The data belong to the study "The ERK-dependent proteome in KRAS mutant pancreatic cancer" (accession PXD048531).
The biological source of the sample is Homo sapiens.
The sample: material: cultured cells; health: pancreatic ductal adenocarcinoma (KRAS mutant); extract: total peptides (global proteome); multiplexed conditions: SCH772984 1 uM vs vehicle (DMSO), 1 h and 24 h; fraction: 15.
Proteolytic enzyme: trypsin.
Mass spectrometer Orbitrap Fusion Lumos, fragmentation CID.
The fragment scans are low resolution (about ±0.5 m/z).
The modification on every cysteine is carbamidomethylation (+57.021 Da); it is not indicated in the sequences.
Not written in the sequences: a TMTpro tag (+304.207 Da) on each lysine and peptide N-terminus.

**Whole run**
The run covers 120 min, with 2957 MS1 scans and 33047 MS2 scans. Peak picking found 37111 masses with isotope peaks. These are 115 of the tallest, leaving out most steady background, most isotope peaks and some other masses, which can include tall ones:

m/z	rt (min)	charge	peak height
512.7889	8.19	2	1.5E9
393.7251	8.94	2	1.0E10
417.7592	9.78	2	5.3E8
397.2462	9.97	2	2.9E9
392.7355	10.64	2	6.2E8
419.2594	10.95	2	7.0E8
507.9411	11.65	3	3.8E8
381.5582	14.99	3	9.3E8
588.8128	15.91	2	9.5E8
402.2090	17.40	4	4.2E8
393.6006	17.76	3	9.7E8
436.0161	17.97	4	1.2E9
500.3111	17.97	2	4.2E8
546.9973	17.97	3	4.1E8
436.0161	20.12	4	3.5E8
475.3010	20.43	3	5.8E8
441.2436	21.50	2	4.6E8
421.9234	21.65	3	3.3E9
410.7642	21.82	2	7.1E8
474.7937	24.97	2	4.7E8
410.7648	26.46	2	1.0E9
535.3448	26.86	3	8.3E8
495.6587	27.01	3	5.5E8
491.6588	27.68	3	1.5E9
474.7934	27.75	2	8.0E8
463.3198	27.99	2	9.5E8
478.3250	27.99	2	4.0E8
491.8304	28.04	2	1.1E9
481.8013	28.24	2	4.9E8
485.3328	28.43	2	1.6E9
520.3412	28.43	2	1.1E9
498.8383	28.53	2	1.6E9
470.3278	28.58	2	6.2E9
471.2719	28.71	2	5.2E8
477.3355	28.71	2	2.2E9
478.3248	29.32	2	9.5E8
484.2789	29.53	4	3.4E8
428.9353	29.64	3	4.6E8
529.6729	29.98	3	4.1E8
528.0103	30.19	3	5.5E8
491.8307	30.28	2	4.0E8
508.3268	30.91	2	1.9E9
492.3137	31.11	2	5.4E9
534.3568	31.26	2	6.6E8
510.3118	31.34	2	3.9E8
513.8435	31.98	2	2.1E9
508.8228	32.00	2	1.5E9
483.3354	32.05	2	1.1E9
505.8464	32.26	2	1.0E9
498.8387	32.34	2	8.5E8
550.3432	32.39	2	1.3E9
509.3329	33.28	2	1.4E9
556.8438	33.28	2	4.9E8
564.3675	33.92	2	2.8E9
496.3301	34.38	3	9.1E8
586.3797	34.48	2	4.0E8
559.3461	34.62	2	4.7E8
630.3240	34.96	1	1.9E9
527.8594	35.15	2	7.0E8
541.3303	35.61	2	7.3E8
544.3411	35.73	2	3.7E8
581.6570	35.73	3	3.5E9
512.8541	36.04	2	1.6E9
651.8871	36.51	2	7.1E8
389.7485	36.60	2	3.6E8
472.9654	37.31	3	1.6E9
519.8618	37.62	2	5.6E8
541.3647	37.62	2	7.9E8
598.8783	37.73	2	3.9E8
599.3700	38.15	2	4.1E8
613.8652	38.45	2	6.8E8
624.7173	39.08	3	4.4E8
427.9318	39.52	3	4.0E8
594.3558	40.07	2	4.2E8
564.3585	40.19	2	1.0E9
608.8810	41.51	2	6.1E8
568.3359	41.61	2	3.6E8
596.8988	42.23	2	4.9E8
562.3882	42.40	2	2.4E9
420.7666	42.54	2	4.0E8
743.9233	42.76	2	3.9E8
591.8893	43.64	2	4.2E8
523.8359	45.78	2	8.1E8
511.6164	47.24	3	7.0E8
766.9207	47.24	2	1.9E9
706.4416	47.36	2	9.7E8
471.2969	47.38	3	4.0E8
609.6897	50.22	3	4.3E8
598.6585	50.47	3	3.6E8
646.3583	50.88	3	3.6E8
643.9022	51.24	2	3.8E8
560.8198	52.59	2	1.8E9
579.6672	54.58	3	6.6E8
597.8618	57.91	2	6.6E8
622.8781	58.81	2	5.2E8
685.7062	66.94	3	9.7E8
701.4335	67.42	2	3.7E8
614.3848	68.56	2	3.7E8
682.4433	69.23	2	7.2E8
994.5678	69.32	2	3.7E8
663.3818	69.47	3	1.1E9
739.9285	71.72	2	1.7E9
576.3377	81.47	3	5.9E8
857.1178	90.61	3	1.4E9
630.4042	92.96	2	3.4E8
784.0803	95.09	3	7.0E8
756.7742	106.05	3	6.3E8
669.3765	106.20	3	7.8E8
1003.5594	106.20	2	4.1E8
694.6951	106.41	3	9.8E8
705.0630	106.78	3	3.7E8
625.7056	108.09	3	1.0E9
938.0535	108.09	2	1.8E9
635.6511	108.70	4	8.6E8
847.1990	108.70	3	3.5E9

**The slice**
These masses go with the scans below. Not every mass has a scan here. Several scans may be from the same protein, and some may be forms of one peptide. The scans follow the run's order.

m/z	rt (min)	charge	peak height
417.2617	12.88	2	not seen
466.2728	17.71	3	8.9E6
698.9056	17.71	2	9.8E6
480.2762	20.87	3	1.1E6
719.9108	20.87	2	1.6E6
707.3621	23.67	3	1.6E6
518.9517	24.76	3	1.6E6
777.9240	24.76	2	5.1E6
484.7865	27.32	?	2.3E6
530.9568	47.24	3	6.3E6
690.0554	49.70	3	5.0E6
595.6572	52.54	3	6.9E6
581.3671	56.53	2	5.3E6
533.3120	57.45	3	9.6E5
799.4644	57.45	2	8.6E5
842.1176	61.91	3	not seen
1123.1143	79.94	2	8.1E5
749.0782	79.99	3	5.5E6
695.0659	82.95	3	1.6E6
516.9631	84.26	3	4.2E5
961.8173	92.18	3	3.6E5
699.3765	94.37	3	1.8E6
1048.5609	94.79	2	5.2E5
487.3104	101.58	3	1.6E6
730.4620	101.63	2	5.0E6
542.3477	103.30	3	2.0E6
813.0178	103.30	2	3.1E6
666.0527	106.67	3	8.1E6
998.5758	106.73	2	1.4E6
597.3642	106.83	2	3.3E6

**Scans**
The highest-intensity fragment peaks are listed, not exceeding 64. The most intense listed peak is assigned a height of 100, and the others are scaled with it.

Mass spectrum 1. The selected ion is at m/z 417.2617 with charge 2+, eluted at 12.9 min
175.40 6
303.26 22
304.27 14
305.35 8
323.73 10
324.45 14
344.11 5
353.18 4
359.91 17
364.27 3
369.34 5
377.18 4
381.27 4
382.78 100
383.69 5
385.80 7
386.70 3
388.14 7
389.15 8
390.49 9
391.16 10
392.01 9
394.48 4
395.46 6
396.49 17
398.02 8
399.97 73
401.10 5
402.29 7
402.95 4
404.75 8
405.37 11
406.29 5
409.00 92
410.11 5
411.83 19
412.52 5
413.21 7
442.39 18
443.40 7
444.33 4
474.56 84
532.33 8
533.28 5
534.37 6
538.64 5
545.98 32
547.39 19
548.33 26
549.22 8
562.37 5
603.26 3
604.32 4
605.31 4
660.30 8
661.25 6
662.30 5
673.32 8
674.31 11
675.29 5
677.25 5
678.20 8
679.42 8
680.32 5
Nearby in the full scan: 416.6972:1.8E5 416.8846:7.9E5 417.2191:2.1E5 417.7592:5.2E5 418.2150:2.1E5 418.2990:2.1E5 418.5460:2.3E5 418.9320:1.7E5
Proposed peptides: unassigned

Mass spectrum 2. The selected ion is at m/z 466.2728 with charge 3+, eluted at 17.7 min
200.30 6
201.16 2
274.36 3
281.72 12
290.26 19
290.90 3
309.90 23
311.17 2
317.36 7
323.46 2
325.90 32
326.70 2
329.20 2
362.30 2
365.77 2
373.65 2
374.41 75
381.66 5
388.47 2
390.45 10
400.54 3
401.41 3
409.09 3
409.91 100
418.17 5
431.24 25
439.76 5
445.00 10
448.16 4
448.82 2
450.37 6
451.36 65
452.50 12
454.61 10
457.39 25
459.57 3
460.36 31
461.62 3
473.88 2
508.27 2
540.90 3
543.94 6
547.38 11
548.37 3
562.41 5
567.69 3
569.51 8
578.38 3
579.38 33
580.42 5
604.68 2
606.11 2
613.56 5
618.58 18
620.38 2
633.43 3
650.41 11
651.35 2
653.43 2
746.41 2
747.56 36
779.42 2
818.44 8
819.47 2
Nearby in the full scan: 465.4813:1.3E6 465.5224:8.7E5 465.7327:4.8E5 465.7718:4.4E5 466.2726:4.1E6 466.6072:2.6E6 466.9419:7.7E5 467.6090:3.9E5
Proposed peptides:
#1 NQAEAQK (prob. 0.98)
Peaks accounted for: 290.26 y2++; 309.90 b3++; 325.90 y3++; 374.41 b4++; 390.45 y4++; 409.91 b5++; 451.36 y1+; 452.50 y1+ M+1; 460.36 precursor-H2O+++; 473.88 b6++; 547.38 b2+; 548.37 b2+ M+1; 562.41 y2-NH3+; 579.38 y2+; 580.42 y2+ M+1; 633.43 y3-NH3+; 650.41 y3+; 651.35 y3+ M+1; 747.56 b4+; 779.42 y4+; 818.44 b5+; 819.47 b5+ M+1

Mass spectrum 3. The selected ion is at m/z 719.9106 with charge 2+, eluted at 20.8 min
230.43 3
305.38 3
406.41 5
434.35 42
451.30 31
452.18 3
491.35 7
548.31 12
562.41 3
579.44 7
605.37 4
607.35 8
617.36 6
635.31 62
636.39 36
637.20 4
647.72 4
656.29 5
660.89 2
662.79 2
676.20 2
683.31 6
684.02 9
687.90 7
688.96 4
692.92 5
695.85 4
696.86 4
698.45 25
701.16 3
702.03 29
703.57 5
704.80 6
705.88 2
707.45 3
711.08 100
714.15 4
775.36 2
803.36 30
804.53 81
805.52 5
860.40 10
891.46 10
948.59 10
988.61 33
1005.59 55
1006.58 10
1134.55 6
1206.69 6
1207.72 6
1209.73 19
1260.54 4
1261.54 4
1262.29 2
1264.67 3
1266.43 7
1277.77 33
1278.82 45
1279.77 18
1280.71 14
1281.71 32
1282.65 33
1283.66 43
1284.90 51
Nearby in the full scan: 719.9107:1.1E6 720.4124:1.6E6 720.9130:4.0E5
Proposed peptides:
#1 EGGSPAGQK (prob. 0.99)
Peaks accounted for: 406.41 a1+; 434.35 b1+; 451.30 y1+; 452.18 y1+ M+1; 491.35 b2+; 548.31 b3+; 562.41 y2-NH3+; 579.44 y2+; 607.35 a4+; 617.36 b4-H2O+; 635.31 b4+; 707.45 y4+; 711.08 precursor-H2O++; 803.36 b6+; 804.53 y5+; 805.52 y5+ M+1; 860.40 b7+; 891.46 y6+; 948.59 y7+; 988.61 b8+; 1005.59 y8+; 1006.58 y8+ M+1

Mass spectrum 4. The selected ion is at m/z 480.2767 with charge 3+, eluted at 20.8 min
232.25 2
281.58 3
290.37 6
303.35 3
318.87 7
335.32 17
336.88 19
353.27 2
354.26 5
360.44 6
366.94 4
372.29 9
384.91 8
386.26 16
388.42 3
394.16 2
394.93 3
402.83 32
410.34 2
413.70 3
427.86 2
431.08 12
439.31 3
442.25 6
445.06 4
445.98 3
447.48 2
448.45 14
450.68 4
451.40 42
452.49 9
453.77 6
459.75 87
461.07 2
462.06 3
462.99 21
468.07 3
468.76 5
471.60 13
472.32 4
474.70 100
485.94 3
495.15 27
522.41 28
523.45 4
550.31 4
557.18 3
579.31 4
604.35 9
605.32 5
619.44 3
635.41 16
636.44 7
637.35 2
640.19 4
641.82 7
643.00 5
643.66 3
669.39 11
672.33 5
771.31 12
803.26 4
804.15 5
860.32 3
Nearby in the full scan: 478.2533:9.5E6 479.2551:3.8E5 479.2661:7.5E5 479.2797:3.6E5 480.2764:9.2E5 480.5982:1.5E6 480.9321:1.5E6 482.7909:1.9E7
The same neutral mass as scan 3, in a different charge state and at about the same time. The peaks in common include that scan's b4+, y1+ and y2+.
Proposed peptides:
#1 EGGSPAGQK (prob. 0.99)
Peaks accounted for: 402.83 y5++; 431.08 b7++; 451.40 y1+; 452.49 y1+ M+1; 495.15 b8++; 579.31 y2+; 635.41 b4+

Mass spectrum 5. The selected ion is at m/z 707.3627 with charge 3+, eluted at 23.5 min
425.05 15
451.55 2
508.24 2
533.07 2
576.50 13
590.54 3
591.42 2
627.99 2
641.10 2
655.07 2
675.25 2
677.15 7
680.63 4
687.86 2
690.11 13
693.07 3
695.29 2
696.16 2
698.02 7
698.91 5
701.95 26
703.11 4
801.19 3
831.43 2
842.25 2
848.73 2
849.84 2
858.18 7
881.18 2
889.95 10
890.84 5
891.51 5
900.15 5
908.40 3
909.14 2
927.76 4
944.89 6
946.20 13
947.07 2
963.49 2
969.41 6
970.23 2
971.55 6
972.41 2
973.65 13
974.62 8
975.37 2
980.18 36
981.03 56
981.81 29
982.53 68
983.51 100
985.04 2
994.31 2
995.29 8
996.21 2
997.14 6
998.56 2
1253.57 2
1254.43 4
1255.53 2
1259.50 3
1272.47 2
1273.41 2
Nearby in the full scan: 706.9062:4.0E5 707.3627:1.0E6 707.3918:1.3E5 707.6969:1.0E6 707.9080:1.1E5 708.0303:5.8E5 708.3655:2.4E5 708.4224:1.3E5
Proposed peptides:
#1 TNCCESSEQIKR (prob. 0.90)
Peaks accounted for: 425.05 y4++; 533.07 y6++; 576.50 y7++; 801.19 y10++; 858.18 y11++; 969.41 b5+; 970.23 b5+ M+1; 973.65 b11++; 1272.47 b8+

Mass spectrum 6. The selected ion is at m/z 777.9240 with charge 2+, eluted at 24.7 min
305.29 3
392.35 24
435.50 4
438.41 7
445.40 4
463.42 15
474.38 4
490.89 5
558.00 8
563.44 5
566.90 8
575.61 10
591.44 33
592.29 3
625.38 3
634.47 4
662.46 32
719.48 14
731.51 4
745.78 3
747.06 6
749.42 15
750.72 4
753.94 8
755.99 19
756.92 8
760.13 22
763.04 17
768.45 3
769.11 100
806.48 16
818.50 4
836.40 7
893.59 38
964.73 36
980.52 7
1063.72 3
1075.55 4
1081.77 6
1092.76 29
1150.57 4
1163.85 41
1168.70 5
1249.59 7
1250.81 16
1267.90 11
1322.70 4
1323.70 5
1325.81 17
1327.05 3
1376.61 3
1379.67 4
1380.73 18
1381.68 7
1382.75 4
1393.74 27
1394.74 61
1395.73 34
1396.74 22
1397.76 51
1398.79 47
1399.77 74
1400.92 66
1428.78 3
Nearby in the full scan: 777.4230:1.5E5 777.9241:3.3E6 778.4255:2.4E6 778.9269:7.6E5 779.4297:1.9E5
Proposed peptides:
#1 SAQASSGSTSVLR (prob. 0.99)
Peaks accounted for: 392.35 b1+; 435.50 a2+; 445.40 b2-H2O+; 463.42 b2+; 474.38 y4+; 563.44 a3+; 575.61 y5+; 591.44 b3+; 592.29 b3+ M+1; 634.47 a4+; 662.46 y6+ or b4+; 719.48 y7+; 731.51 b5-H2O+; 749.42 b5+; 769.11 precursor-H2O++; 806.48 y8+; 818.50 b6-H2O+; 836.40 b6+; 893.59 y9+; 964.73 y10+; 980.52 b8+; 1063.72 b9-H2O+; 1075.55 y11-NH3+; 1081.77 b9+; 1092.76 y11+; 1150.57 b10-H2O+; 1163.85 y12+; 1168.70 b10+; 1250.81 b11-NH3+; 1267.90 b11+; 1380.73 b12+; 1381.68 b12+ M+1

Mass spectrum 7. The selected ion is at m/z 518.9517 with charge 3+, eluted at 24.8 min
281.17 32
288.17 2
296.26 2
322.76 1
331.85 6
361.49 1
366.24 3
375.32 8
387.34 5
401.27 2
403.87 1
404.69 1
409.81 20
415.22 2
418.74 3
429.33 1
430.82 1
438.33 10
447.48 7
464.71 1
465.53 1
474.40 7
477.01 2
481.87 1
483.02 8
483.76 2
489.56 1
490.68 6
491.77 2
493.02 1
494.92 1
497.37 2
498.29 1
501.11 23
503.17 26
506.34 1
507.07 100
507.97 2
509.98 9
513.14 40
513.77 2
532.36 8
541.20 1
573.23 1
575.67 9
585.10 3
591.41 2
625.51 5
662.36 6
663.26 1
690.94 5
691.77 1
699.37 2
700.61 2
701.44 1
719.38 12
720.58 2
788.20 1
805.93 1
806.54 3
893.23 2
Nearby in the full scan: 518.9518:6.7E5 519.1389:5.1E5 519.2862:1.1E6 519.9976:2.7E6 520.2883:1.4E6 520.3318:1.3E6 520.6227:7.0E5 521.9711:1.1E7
Same neutral mass as scan 6, in a different charge state and at about the same time. The peaks in common include scan 6's b3+, y4+, y7+ and y8+.
Proposed peptides:
#1 SAQASSGSTSVLR (prob. 0.99)
Peaks accounted for: 387.34 y3+; 409.81 b6-H2O++; 418.74 b6++; 438.33 b7-H2O++ or y9-H2O++; 474.40 y4+; 483.02 y10++; 513.14 precursor-H2O+++; 532.36 b9-H2O++; 575.67 y5+ or b10-H2O++; 585.10 b10++; 591.41 b3+; 625.51 b11-H2O++; 690.94 b12++; 719.38 y7+; 806.54 y8+

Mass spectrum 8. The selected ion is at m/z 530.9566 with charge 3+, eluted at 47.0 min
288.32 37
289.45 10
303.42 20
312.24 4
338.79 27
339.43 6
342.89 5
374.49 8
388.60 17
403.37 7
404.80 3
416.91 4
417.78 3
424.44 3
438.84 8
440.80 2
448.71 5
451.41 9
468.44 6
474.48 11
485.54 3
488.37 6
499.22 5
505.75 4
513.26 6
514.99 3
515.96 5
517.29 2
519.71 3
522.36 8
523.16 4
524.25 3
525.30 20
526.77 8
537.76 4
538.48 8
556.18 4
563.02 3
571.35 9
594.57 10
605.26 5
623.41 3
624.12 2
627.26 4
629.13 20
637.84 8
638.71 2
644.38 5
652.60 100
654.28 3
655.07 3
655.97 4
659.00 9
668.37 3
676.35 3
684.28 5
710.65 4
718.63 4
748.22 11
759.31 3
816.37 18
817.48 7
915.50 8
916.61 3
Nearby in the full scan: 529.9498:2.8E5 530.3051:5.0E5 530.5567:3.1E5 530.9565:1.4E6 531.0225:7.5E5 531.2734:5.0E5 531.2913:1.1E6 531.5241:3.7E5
Proposed peptides:
#1 YHAVGDQLDLR (prob. 0.99)
Peaks accounted for: 288.32 y2+; 303.42 b2++; 338.79 b3++; 388.60 b4++; 403.37 y3+; 468.44 b1+; 474.48 b6++; 525.30 precursor-H2O+++; 605.26 b2+; 644.38 y5+; 652.60 b9++; 676.35 b3+; 759.31 y6+; 816.37 y7+; 817.48 y7+ M+1; 915.50 y8+; 916.61 y8+ M+1

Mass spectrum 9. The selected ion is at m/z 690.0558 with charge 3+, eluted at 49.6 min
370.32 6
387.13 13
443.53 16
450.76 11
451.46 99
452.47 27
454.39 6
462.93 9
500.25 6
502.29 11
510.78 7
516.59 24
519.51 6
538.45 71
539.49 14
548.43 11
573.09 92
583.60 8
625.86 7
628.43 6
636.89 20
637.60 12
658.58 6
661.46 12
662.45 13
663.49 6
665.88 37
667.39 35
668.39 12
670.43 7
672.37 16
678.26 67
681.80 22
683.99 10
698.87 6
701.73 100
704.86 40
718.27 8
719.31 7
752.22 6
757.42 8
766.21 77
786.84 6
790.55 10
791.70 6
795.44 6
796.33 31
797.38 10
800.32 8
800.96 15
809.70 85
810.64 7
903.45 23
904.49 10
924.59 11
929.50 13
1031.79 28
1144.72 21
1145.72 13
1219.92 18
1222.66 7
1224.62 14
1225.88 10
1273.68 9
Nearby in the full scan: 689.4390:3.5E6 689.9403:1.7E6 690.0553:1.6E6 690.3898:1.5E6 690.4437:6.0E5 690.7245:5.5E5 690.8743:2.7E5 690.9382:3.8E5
Proposed peptides:
#1 QQQTLQLQEESK (prob. 0.99)
Peaks accounted for: 451.46 y1+; 452.47 y1+ M+1; 462.93 y5++; 516.59 b6++; 519.51 y6++; 538.45 y2+; 539.49 y2+ M+1; 573.09 b7++; 583.60 y7++; 636.89 b8++; 661.46 a3+; 667.39 y3+; 668.39 y3+ M+1; 672.37 b3-NH3+; 701.73 b9++; 766.21 b10++; 790.55 b4+; 791.70 b4+ M+1; 796.33 y4+; 797.38 y4+ M+1; 809.70 b11++; 903.45 b5+; 904.49 b5+ M+1; 924.59 y5+; 1031.79 b6+; 1144.72 b7+; 1145.72 b7+ M+1

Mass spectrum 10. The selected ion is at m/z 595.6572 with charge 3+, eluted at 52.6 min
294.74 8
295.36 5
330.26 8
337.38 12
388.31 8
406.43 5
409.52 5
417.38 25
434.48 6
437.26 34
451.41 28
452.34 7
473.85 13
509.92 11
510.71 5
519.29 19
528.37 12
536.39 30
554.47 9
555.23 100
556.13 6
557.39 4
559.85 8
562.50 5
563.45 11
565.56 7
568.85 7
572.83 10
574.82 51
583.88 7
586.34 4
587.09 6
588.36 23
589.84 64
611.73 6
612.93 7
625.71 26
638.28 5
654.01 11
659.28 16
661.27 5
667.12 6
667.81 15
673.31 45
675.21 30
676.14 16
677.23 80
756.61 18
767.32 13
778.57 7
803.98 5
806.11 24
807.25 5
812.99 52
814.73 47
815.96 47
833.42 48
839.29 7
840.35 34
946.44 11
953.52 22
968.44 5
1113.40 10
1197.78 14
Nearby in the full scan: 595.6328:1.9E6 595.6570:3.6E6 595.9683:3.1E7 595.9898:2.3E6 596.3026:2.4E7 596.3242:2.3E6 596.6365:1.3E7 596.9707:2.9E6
Proposed peptides:
#1 FWESNSAAHK (prob. 0.99)
Peaks accounted for: 294.74 y2++; 330.26 y3++; 409.52 y5++; 451.41 y1+; 509.92 y7++; 519.29 b6-H2O++; 528.37 b6++; 588.36 y2+; 589.84 precursor-H2O+++; 638.28 b2+; 667.81 b9++ or y9++; 767.32 b3+; 968.44 b5+; 1197.78 b8+

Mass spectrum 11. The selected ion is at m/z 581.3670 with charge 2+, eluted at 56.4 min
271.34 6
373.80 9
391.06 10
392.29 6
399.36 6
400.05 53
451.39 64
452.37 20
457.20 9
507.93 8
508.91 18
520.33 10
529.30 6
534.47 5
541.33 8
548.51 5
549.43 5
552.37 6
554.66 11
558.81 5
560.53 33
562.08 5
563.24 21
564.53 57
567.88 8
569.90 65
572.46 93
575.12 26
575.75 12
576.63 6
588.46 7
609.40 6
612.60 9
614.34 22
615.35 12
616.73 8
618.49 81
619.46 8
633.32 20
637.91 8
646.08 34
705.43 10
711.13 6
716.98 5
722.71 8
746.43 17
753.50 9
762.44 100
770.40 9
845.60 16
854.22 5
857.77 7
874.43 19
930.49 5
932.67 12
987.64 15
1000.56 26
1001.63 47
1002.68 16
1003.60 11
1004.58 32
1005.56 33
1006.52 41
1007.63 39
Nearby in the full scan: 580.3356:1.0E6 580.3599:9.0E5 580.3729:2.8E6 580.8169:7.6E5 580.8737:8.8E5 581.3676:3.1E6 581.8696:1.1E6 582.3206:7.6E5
Proposed peptides:
#1 SQLLQLR (prob. 0.90)
Peaks accounted for: 520.33 b2+; 529.30 y4+; 572.46 precursor-H2O++; 633.32 b3+; 746.43 b4+; 753.50 y6-NH3+; 770.40 y6+; 874.43 b5+; 987.64 b6+

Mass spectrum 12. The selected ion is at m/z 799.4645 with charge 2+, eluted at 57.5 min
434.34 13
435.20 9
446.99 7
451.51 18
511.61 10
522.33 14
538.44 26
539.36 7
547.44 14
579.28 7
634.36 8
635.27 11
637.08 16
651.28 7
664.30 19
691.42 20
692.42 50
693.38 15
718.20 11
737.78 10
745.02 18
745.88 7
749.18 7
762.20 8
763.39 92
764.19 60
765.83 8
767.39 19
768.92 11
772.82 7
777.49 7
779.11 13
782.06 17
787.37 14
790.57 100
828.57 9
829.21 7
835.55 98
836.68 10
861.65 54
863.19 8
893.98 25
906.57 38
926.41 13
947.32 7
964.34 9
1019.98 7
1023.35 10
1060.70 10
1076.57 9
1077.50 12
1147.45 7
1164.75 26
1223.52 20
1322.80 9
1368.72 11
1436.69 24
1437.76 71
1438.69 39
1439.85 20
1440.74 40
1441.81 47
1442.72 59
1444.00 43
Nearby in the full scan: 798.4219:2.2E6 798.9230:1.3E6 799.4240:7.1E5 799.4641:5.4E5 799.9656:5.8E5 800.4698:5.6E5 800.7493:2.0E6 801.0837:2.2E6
Proposed peptides:
#1 GCGLAPSLSK (prob. 0.99)
Peaks accounted for: 434.34 y1-NH3+; 522.33 b2+; 538.44 y2+; 539.36 y2+ M+1; 579.28 b3+; 634.36 y3-NH3+; 692.42 b4+; 693.38 b4+ M+1; 763.39 b5+; 790.57 precursor-H2O++; 835.55 y5+; 836.68 y5+ M+1; 906.57 y6+; 1060.70 b8+; 1076.57 y8+

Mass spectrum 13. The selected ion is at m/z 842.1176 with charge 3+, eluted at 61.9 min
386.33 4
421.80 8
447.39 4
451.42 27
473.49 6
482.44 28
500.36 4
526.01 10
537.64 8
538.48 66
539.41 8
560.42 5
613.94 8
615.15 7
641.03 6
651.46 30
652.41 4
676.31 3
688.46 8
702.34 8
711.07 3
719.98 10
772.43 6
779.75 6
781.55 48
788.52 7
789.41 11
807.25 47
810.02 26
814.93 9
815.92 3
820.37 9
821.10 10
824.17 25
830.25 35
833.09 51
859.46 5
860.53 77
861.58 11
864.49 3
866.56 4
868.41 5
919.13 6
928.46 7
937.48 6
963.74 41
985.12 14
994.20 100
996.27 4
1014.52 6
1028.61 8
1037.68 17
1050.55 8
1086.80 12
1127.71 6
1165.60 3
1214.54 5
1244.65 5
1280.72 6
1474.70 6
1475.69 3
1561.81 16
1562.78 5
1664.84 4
Proposed peptides:
#1 AALQTAPESADDSPSQLSK (prob. 0.99)
Peaks accounted for: 447.39 b2+; 451.42 y1+; 482.44 y6++; 526.01 y7++; 538.48 y2+; 539.41 y2+ M+1; 560.42 b3+; 613.94 b10-H2O++; 641.03 y9++; 651.46 y3+; 652.41 y3+ M+1; 676.31 y10++; 688.46 b4+; 711.07 y11-H2O++; 719.98 y11++; 779.75 y4+; 781.55 b13++; 789.41 b5+; 821.10 b14-H2O++; 824.17 y13-H2O++; 830.25 b14++; 833.09 y13++; 859.46 y14-H2O++; 860.53 b6+; 861.58 b6+ M+1; 864.49 b15-H2O++; 866.56 y5+; 868.41 y14++; 919.13 y15++; 937.48 b16++; 963.74 y6+; 985.12 b17-H2O++; 994.20 b17++; 1028.61 b18-H2O++; 1037.68 b18++; 1050.55 y7+; 1086.80 b8+; 1165.60 y8+; 1244.65 b10+; 1280.72 y9+; 1474.70 b12+; 1475.69 b12+ M+1; 1561.81 b13+; 1562.78 b13+ M+1; 1664.84 y13+

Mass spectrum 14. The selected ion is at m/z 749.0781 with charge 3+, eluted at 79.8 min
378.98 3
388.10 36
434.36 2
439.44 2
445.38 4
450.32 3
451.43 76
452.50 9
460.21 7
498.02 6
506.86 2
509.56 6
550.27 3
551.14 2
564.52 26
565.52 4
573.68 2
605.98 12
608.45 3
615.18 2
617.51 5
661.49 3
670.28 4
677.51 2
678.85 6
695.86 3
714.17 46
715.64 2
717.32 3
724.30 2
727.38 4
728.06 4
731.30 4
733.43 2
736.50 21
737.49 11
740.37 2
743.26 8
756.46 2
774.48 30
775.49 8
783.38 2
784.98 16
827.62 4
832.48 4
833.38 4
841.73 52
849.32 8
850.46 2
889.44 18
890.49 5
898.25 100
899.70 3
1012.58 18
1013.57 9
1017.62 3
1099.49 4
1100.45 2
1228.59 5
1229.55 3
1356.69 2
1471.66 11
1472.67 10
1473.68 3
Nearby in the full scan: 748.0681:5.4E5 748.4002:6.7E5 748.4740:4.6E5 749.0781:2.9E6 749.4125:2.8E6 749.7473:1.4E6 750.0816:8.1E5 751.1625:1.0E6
Proposed peptides:
#1 ELNSTYSEQDPLLK (prob. 0.99)
Peaks accounted for: 388.10 y4++; 445.38 y5++; 451.43 y1+; 452.50 y1+ M+1; 550.27 b7++; 564.52 y2+; 565.52 y2+ M+1; 605.98 b8-H2O++; 617.51 y8++; 661.49 b3+; 677.51 y3+; 678.85 b9++; 727.38 b10-H2O++; 731.30 b4-NH3+; 736.50 b10++; 743.26 precursor-H2O+++; 756.46 y4-H2O+; 774.48 y4+; 775.49 y4+ M+1; 784.98 b11++; 841.73 b12++; 849.32 b5+; 850.46 b5+ M+1; 889.44 y5+; 890.49 y5+ M+1; 898.25 b13++; 1012.58 b6+; 1013.57 b6+ M+1; 1017.62 y6+; 1099.49 b7+; 1100.45 b7+ M+1; 1228.59 b8+; 1229.55 b8+ M+1; 1356.69 b9+; 1471.66 b10+; 1472.67 b10+ M+1

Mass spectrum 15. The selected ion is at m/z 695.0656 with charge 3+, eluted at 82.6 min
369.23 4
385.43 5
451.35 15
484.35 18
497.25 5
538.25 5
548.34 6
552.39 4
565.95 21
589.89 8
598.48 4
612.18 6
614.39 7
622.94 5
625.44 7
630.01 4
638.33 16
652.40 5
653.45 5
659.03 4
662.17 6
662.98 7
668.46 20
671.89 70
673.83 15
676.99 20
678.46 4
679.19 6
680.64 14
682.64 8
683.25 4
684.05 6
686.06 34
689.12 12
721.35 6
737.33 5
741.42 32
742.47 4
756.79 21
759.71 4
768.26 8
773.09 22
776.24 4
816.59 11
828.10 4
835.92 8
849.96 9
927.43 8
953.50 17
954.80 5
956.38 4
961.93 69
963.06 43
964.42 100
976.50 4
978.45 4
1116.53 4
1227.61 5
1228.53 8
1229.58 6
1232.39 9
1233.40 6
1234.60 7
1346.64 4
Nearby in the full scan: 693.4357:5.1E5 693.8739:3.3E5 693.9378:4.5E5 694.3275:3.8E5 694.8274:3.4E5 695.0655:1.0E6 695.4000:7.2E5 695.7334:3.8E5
Proposed peptides:
#1 KTEYPDVAWPLR (prob. 0.99)
Peaks accounted for: 385.43 y3+; 484.35 b3++; 565.95 b4++; 625.44 y5-NH3+; 671.89 b6++; 673.83 y11++; 689.12 precursor-H2O+++; 721.35 b7++; 741.42 y6+; 742.47 y6+ M+1; 756.79 b8++; 849.96 b9++; 953.50 y8+; 1116.53 y9+; 1228.53 y10-NH3+; 1229.58 y10-NH3+ M+1; 1346.64 y11+

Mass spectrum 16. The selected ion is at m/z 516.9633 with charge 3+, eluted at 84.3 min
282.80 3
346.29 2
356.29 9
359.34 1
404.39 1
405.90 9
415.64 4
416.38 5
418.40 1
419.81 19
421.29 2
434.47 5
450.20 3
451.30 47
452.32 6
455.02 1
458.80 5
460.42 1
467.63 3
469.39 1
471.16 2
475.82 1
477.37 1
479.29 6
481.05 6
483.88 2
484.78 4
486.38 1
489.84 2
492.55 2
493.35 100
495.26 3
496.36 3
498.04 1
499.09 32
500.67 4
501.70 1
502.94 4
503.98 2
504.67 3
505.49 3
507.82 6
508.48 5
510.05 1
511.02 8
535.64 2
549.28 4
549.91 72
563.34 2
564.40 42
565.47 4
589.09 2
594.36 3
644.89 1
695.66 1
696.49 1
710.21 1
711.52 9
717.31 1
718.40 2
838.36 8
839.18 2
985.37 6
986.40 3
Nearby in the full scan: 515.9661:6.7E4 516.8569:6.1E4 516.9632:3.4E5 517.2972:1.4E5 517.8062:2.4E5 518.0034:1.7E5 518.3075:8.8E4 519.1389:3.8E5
Proposed peptides:
#1 ECPFFIK (prob. 0.95)
Peaks accounted for: 282.80 y2++; 356.29 y3++; 419.81 b4++; 451.30 y1+; 452.32 y1+ M+1; 493.35 b5++; 549.91 b6++; 564.40 y2+; 565.47 y2+ M+1; 594.36 b2+; 711.52 y3+; 838.36 b4+; 839.18 b4+ M+1; 985.37 b5+; 986.40 b5+ M+1

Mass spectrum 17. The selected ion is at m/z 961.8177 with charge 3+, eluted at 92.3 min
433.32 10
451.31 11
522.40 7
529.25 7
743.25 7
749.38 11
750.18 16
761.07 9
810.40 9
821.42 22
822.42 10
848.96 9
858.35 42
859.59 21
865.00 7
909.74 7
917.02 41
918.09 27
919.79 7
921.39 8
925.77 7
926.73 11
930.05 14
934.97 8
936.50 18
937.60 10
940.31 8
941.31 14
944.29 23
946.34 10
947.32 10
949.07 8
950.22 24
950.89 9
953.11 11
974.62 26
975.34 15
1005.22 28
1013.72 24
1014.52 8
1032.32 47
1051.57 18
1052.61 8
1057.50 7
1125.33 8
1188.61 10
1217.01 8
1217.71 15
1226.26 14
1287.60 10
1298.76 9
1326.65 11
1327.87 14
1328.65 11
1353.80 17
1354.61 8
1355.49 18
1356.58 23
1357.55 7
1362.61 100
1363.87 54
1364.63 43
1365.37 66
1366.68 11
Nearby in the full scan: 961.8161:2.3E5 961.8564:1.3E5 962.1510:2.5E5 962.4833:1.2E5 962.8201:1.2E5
Proposed peptides:
#1 QFYDQALQQAVVDDDANNAK + a sodium ion in place of a proton (+21.982 Da) (site open) (prob. 0.90)
Peaks accounted for: 433.32 b1+ or y1-H2O+; 451.31 y1+; 522.40 y2+; 529.25 b6++; 743.25 b3+; 749.38 b10++; 821.42 y5+; 822.42 y5+ M+1; 858.35 b4+; 917.02 b13++; 936.50 y6+; 937.60 y6+ M+1; 974.62 b14++; 1013.72 y16++; 1032.32 b15++; 1051.57 y7+; 1052.61 y7+ M+1; 1057.50 b6+; 1188.61 y8+; 1217.01 b19++ or y19-H2O++; 1226.26 y19++; 1287.60 y9+; 1298.76 b8+

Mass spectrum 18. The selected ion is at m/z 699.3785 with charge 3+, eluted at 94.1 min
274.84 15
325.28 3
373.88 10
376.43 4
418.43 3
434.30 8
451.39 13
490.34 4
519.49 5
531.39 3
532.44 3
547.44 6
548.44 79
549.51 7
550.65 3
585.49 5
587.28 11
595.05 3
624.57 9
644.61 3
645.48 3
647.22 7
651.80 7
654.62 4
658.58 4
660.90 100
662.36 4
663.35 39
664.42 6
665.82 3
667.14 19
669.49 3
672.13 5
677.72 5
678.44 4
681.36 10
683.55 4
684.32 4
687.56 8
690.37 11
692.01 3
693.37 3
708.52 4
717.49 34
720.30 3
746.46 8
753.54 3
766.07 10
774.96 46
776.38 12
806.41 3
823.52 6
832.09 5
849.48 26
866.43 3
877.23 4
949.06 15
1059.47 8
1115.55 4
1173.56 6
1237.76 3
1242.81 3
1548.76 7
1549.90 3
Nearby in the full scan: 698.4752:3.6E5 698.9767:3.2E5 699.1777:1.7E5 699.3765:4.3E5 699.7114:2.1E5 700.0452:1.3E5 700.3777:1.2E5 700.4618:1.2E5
Proposed peptides:
#1 EGGGDEPLNFLDPK (prob. 0.99)
Peaks accounted for: 274.84 y2++ or b3++; 451.39 y1+; 519.49 y6++; 548.44 y2+; 549.51 y2+ M+1; 587.28 b9++ or b4-H2O+; 624.57 y8++; 645.48 y3-H2O+; 660.90 b10++; 663.35 y3+; 664.42 y3+ M+1; 708.52 b11-H2O++; 717.49 b11++; 720.30 b5+; 746.46 y10++; 766.07 b12-H2O++ or y11-H2O++; 774.96 y11++ or b12++; 776.38 y4+; 832.09 y13++; 849.48 b6+; 1059.47 b8+; 1173.56 b9+

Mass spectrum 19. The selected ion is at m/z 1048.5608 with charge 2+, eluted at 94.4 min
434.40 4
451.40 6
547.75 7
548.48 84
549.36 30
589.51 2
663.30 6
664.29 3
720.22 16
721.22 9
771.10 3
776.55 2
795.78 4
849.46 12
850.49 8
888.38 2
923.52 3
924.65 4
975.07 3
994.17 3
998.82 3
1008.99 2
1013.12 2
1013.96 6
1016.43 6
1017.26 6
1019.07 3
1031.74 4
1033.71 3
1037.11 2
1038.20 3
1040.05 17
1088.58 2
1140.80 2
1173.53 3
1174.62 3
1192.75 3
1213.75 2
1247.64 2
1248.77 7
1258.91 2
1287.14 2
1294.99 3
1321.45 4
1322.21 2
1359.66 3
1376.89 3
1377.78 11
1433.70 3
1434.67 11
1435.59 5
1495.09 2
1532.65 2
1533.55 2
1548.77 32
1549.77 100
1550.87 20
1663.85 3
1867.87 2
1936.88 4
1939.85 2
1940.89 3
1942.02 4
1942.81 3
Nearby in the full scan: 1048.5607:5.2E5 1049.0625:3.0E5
Same neutral mass as scan 18, at another charge and at about the same time. The peaks in common include that scan's b5+, b6+, b9+, y1+, y2+, y3+ and y4+.
Proposed peptides:
#1 EGGGDEPLNFLDPK (prob. 0.99)
Peaks accounted for: 451.40 y1+; 548.48 y2+; 549.36 y2+ M+1; 663.30 y3+; 664.29 y3+ M+1; 720.22 b5+; 721.22 b5+ M+1; 776.55 y4+; 849.46 b6+; 850.49 b6+ M+1; 923.52 y5+; 1173.53 b9+; 1174.62 b9+ M+1; 1376.89 y9+; 1433.70 b11+; 1548.77 y11+ or b12+

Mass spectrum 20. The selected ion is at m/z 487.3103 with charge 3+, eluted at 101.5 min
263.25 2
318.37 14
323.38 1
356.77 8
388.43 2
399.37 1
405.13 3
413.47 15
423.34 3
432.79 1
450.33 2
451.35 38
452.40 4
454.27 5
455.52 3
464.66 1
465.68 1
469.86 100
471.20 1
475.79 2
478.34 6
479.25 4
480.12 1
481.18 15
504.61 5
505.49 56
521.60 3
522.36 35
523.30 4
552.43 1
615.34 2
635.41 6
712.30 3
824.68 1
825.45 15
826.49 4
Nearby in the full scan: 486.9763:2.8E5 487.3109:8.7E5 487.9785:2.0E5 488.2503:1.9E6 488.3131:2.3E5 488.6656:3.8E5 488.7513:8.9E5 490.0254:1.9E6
Proposed peptides:
#1 YFPLLAK (prob. 0.98)
Peaks accounted for: 318.37 y3++; 413.47 b4++; 423.34 y5++; 451.35 y1+; 452.40 y1+ M+1; 469.86 b5++; 481.18 precursor-H2O+++; 505.49 b6++; 522.36 y2+; 523.30 y2+ M+1; 615.34 b2+; 635.41 y3+; 712.30 b3+; 825.45 b4+; 826.49 b4+ M+1

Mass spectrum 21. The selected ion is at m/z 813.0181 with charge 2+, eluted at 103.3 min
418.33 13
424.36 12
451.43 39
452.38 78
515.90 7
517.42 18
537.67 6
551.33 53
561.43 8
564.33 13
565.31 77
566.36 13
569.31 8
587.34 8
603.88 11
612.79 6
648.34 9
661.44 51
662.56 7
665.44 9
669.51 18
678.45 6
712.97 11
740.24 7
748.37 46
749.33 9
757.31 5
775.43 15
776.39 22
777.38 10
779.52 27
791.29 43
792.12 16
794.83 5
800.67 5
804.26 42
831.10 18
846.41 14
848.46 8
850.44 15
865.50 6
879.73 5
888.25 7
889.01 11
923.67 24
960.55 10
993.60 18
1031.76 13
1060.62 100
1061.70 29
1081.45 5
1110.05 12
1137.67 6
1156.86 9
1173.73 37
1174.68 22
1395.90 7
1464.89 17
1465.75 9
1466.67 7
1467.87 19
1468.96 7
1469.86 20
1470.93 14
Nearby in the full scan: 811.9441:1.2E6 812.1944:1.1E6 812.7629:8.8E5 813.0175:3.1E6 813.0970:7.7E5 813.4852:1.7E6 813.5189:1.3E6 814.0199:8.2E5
Proposed peptides:
#1 FLPLANTLK (prob. 0.99)
Peaks accounted for: 424.36 a1+; 451.43 y1+; 452.38 b1+; 564.33 y2+; 565.31 b2+; 566.36 b2+ M+1; 587.34 y8++; 648.34 y3-NH3+; 665.44 y3+; 757.31 b4-H2O+; 775.43 b4+; 779.52 y4+; 804.26 precursor-H2O++; 846.41 b5+; 850.44 y5+; 960.55 b6+; 1060.62 y7+; 1173.73 y8+

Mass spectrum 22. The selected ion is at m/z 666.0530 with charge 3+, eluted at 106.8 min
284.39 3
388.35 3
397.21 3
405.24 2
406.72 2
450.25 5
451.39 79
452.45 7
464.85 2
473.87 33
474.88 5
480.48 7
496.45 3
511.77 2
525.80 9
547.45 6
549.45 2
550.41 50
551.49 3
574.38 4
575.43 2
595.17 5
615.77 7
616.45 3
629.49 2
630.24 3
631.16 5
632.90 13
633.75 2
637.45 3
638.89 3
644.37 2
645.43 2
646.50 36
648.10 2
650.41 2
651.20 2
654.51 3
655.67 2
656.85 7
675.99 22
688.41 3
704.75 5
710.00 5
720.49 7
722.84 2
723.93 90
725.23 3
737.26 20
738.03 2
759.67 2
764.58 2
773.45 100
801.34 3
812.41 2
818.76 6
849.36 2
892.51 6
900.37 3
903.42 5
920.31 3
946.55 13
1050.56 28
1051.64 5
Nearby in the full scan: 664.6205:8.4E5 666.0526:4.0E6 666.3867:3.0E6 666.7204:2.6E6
Proposed peptides:
#1 DLLPCFPEGLVK (prob. 0.99)
Peaks accounted for: 451.39 y1+; 452.45 y1+ M+1; 473.87 y6++; 525.80 b6++; 547.45 y7++; 550.41 y2+; 551.49 y2+ M+1; 574.38 b7++; 638.89 b8++; 646.50 b3+; 675.99 y9++; 720.49 y4+; 723.93 b10++; 773.45 b11++; 903.42 b5+; 946.55 y6+; 1050.56 b6+; 1051.64 b6+ M+1

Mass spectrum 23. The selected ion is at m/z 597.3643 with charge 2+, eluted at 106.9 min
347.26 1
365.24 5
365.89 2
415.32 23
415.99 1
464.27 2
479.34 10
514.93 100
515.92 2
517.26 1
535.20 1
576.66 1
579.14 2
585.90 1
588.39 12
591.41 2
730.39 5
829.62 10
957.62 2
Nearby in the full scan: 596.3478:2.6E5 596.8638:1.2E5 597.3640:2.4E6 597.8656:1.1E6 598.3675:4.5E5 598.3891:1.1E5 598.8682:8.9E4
Proposed peptides:
#1 LVAAAVQAF (prob. 0.99)
Peaks accounted for: 365.24 y3+; 464.27 y4+; 730.39 b5+; 829.62 b6+; 957.62 b7+

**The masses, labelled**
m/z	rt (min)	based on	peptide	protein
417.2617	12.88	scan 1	no label	-
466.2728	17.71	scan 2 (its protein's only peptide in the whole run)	NQAEAQK	NECTIN2 (or a close relative) (rests on one peptide)
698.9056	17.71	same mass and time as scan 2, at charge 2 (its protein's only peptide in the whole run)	NQAEAQK	NECTIN2 (or a close relative) (rests on one peptide)
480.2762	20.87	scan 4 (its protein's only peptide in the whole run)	EGGSPAGQK	PARP14 (rests on one peptide)
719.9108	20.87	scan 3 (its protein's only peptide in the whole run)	EGGSPAGQK	PARP14 (rests on one peptide)
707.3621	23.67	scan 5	TNCCESSEQIKR	UTP20
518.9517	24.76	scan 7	SAQASSGSTSVLR	RRP12
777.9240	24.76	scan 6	SAQASSGSTSVLR	RRP12
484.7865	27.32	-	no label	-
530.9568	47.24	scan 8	YHAVGDQLDLR	EVPL
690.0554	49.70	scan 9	QQQTLQLQEESK	EVPL
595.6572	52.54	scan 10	FWESNSAAHK	RRP12
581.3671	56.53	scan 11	SQLLQLR	EVPL
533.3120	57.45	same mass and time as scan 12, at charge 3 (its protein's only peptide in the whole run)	GCGLAPSLSK	HOXC10 (rests on one peptide)
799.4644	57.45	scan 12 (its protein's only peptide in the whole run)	GCGLAPSLSK	HOXC10 (rests on one peptide)
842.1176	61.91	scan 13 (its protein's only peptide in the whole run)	AALQTAPESADDSPSQLSK	FOXO3 (rests on one peptide)
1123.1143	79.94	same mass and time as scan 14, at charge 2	ELNSTYSEQDPLLK	UTP20
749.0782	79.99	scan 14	ELNSTYSEQDPLLK	UTP20
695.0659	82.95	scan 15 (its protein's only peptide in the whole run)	KTEYPDVAWPLR	RIPK2 (rests on one peptide)
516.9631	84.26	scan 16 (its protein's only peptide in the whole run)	ECPFFIK	RP9 (rests on one peptide)
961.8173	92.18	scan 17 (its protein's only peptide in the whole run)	QFYDQALQQAVVDDDANNAK, carrying a sodium ion in place of a proton (+21.982 Da) at an undetermined site	CD81 (rests on one peptide)
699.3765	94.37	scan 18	EGGGDEPLNFLDPK	RRP12
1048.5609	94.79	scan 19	EGGGDEPLNFLDPK	RRP12
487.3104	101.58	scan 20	YFPLLAK	UTP20
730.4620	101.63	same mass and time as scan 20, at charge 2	YFPLLAK	UTP20
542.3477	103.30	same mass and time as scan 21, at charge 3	FLPLANTLK	RRP12
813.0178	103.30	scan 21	FLPLANTLK	RRP12
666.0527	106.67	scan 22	DLLPCFPEGLVK	RRP12
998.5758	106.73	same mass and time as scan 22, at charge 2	DLLPCFPEGLVK	RRP12
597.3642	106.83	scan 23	LVAAAVQAF	ECD

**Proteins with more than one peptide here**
- Scans 5, 14 and 20: 3 peptides of Small subunit processome component 20 homolog (UTP20, O75691). These scans cover residues 310-321, 1215-1221 and 2677-2690 of its 2785 residues.
- Scans 6, 7, 10, 18, 19, 21 and 22: 5 peptides of RRP12-like protein (RRP12, Q5JTH9). These scans cover residues 113-122, 199-211, 313-324, 589-597 and 1111-1124 of its 1297 residues.
- Scans 8, 9 and 11: 3 peptides of Envoplakin (EVPL, Q92817). These scans cover residues 731-741, 940-946 and 1607-1618 of its 2033 residues.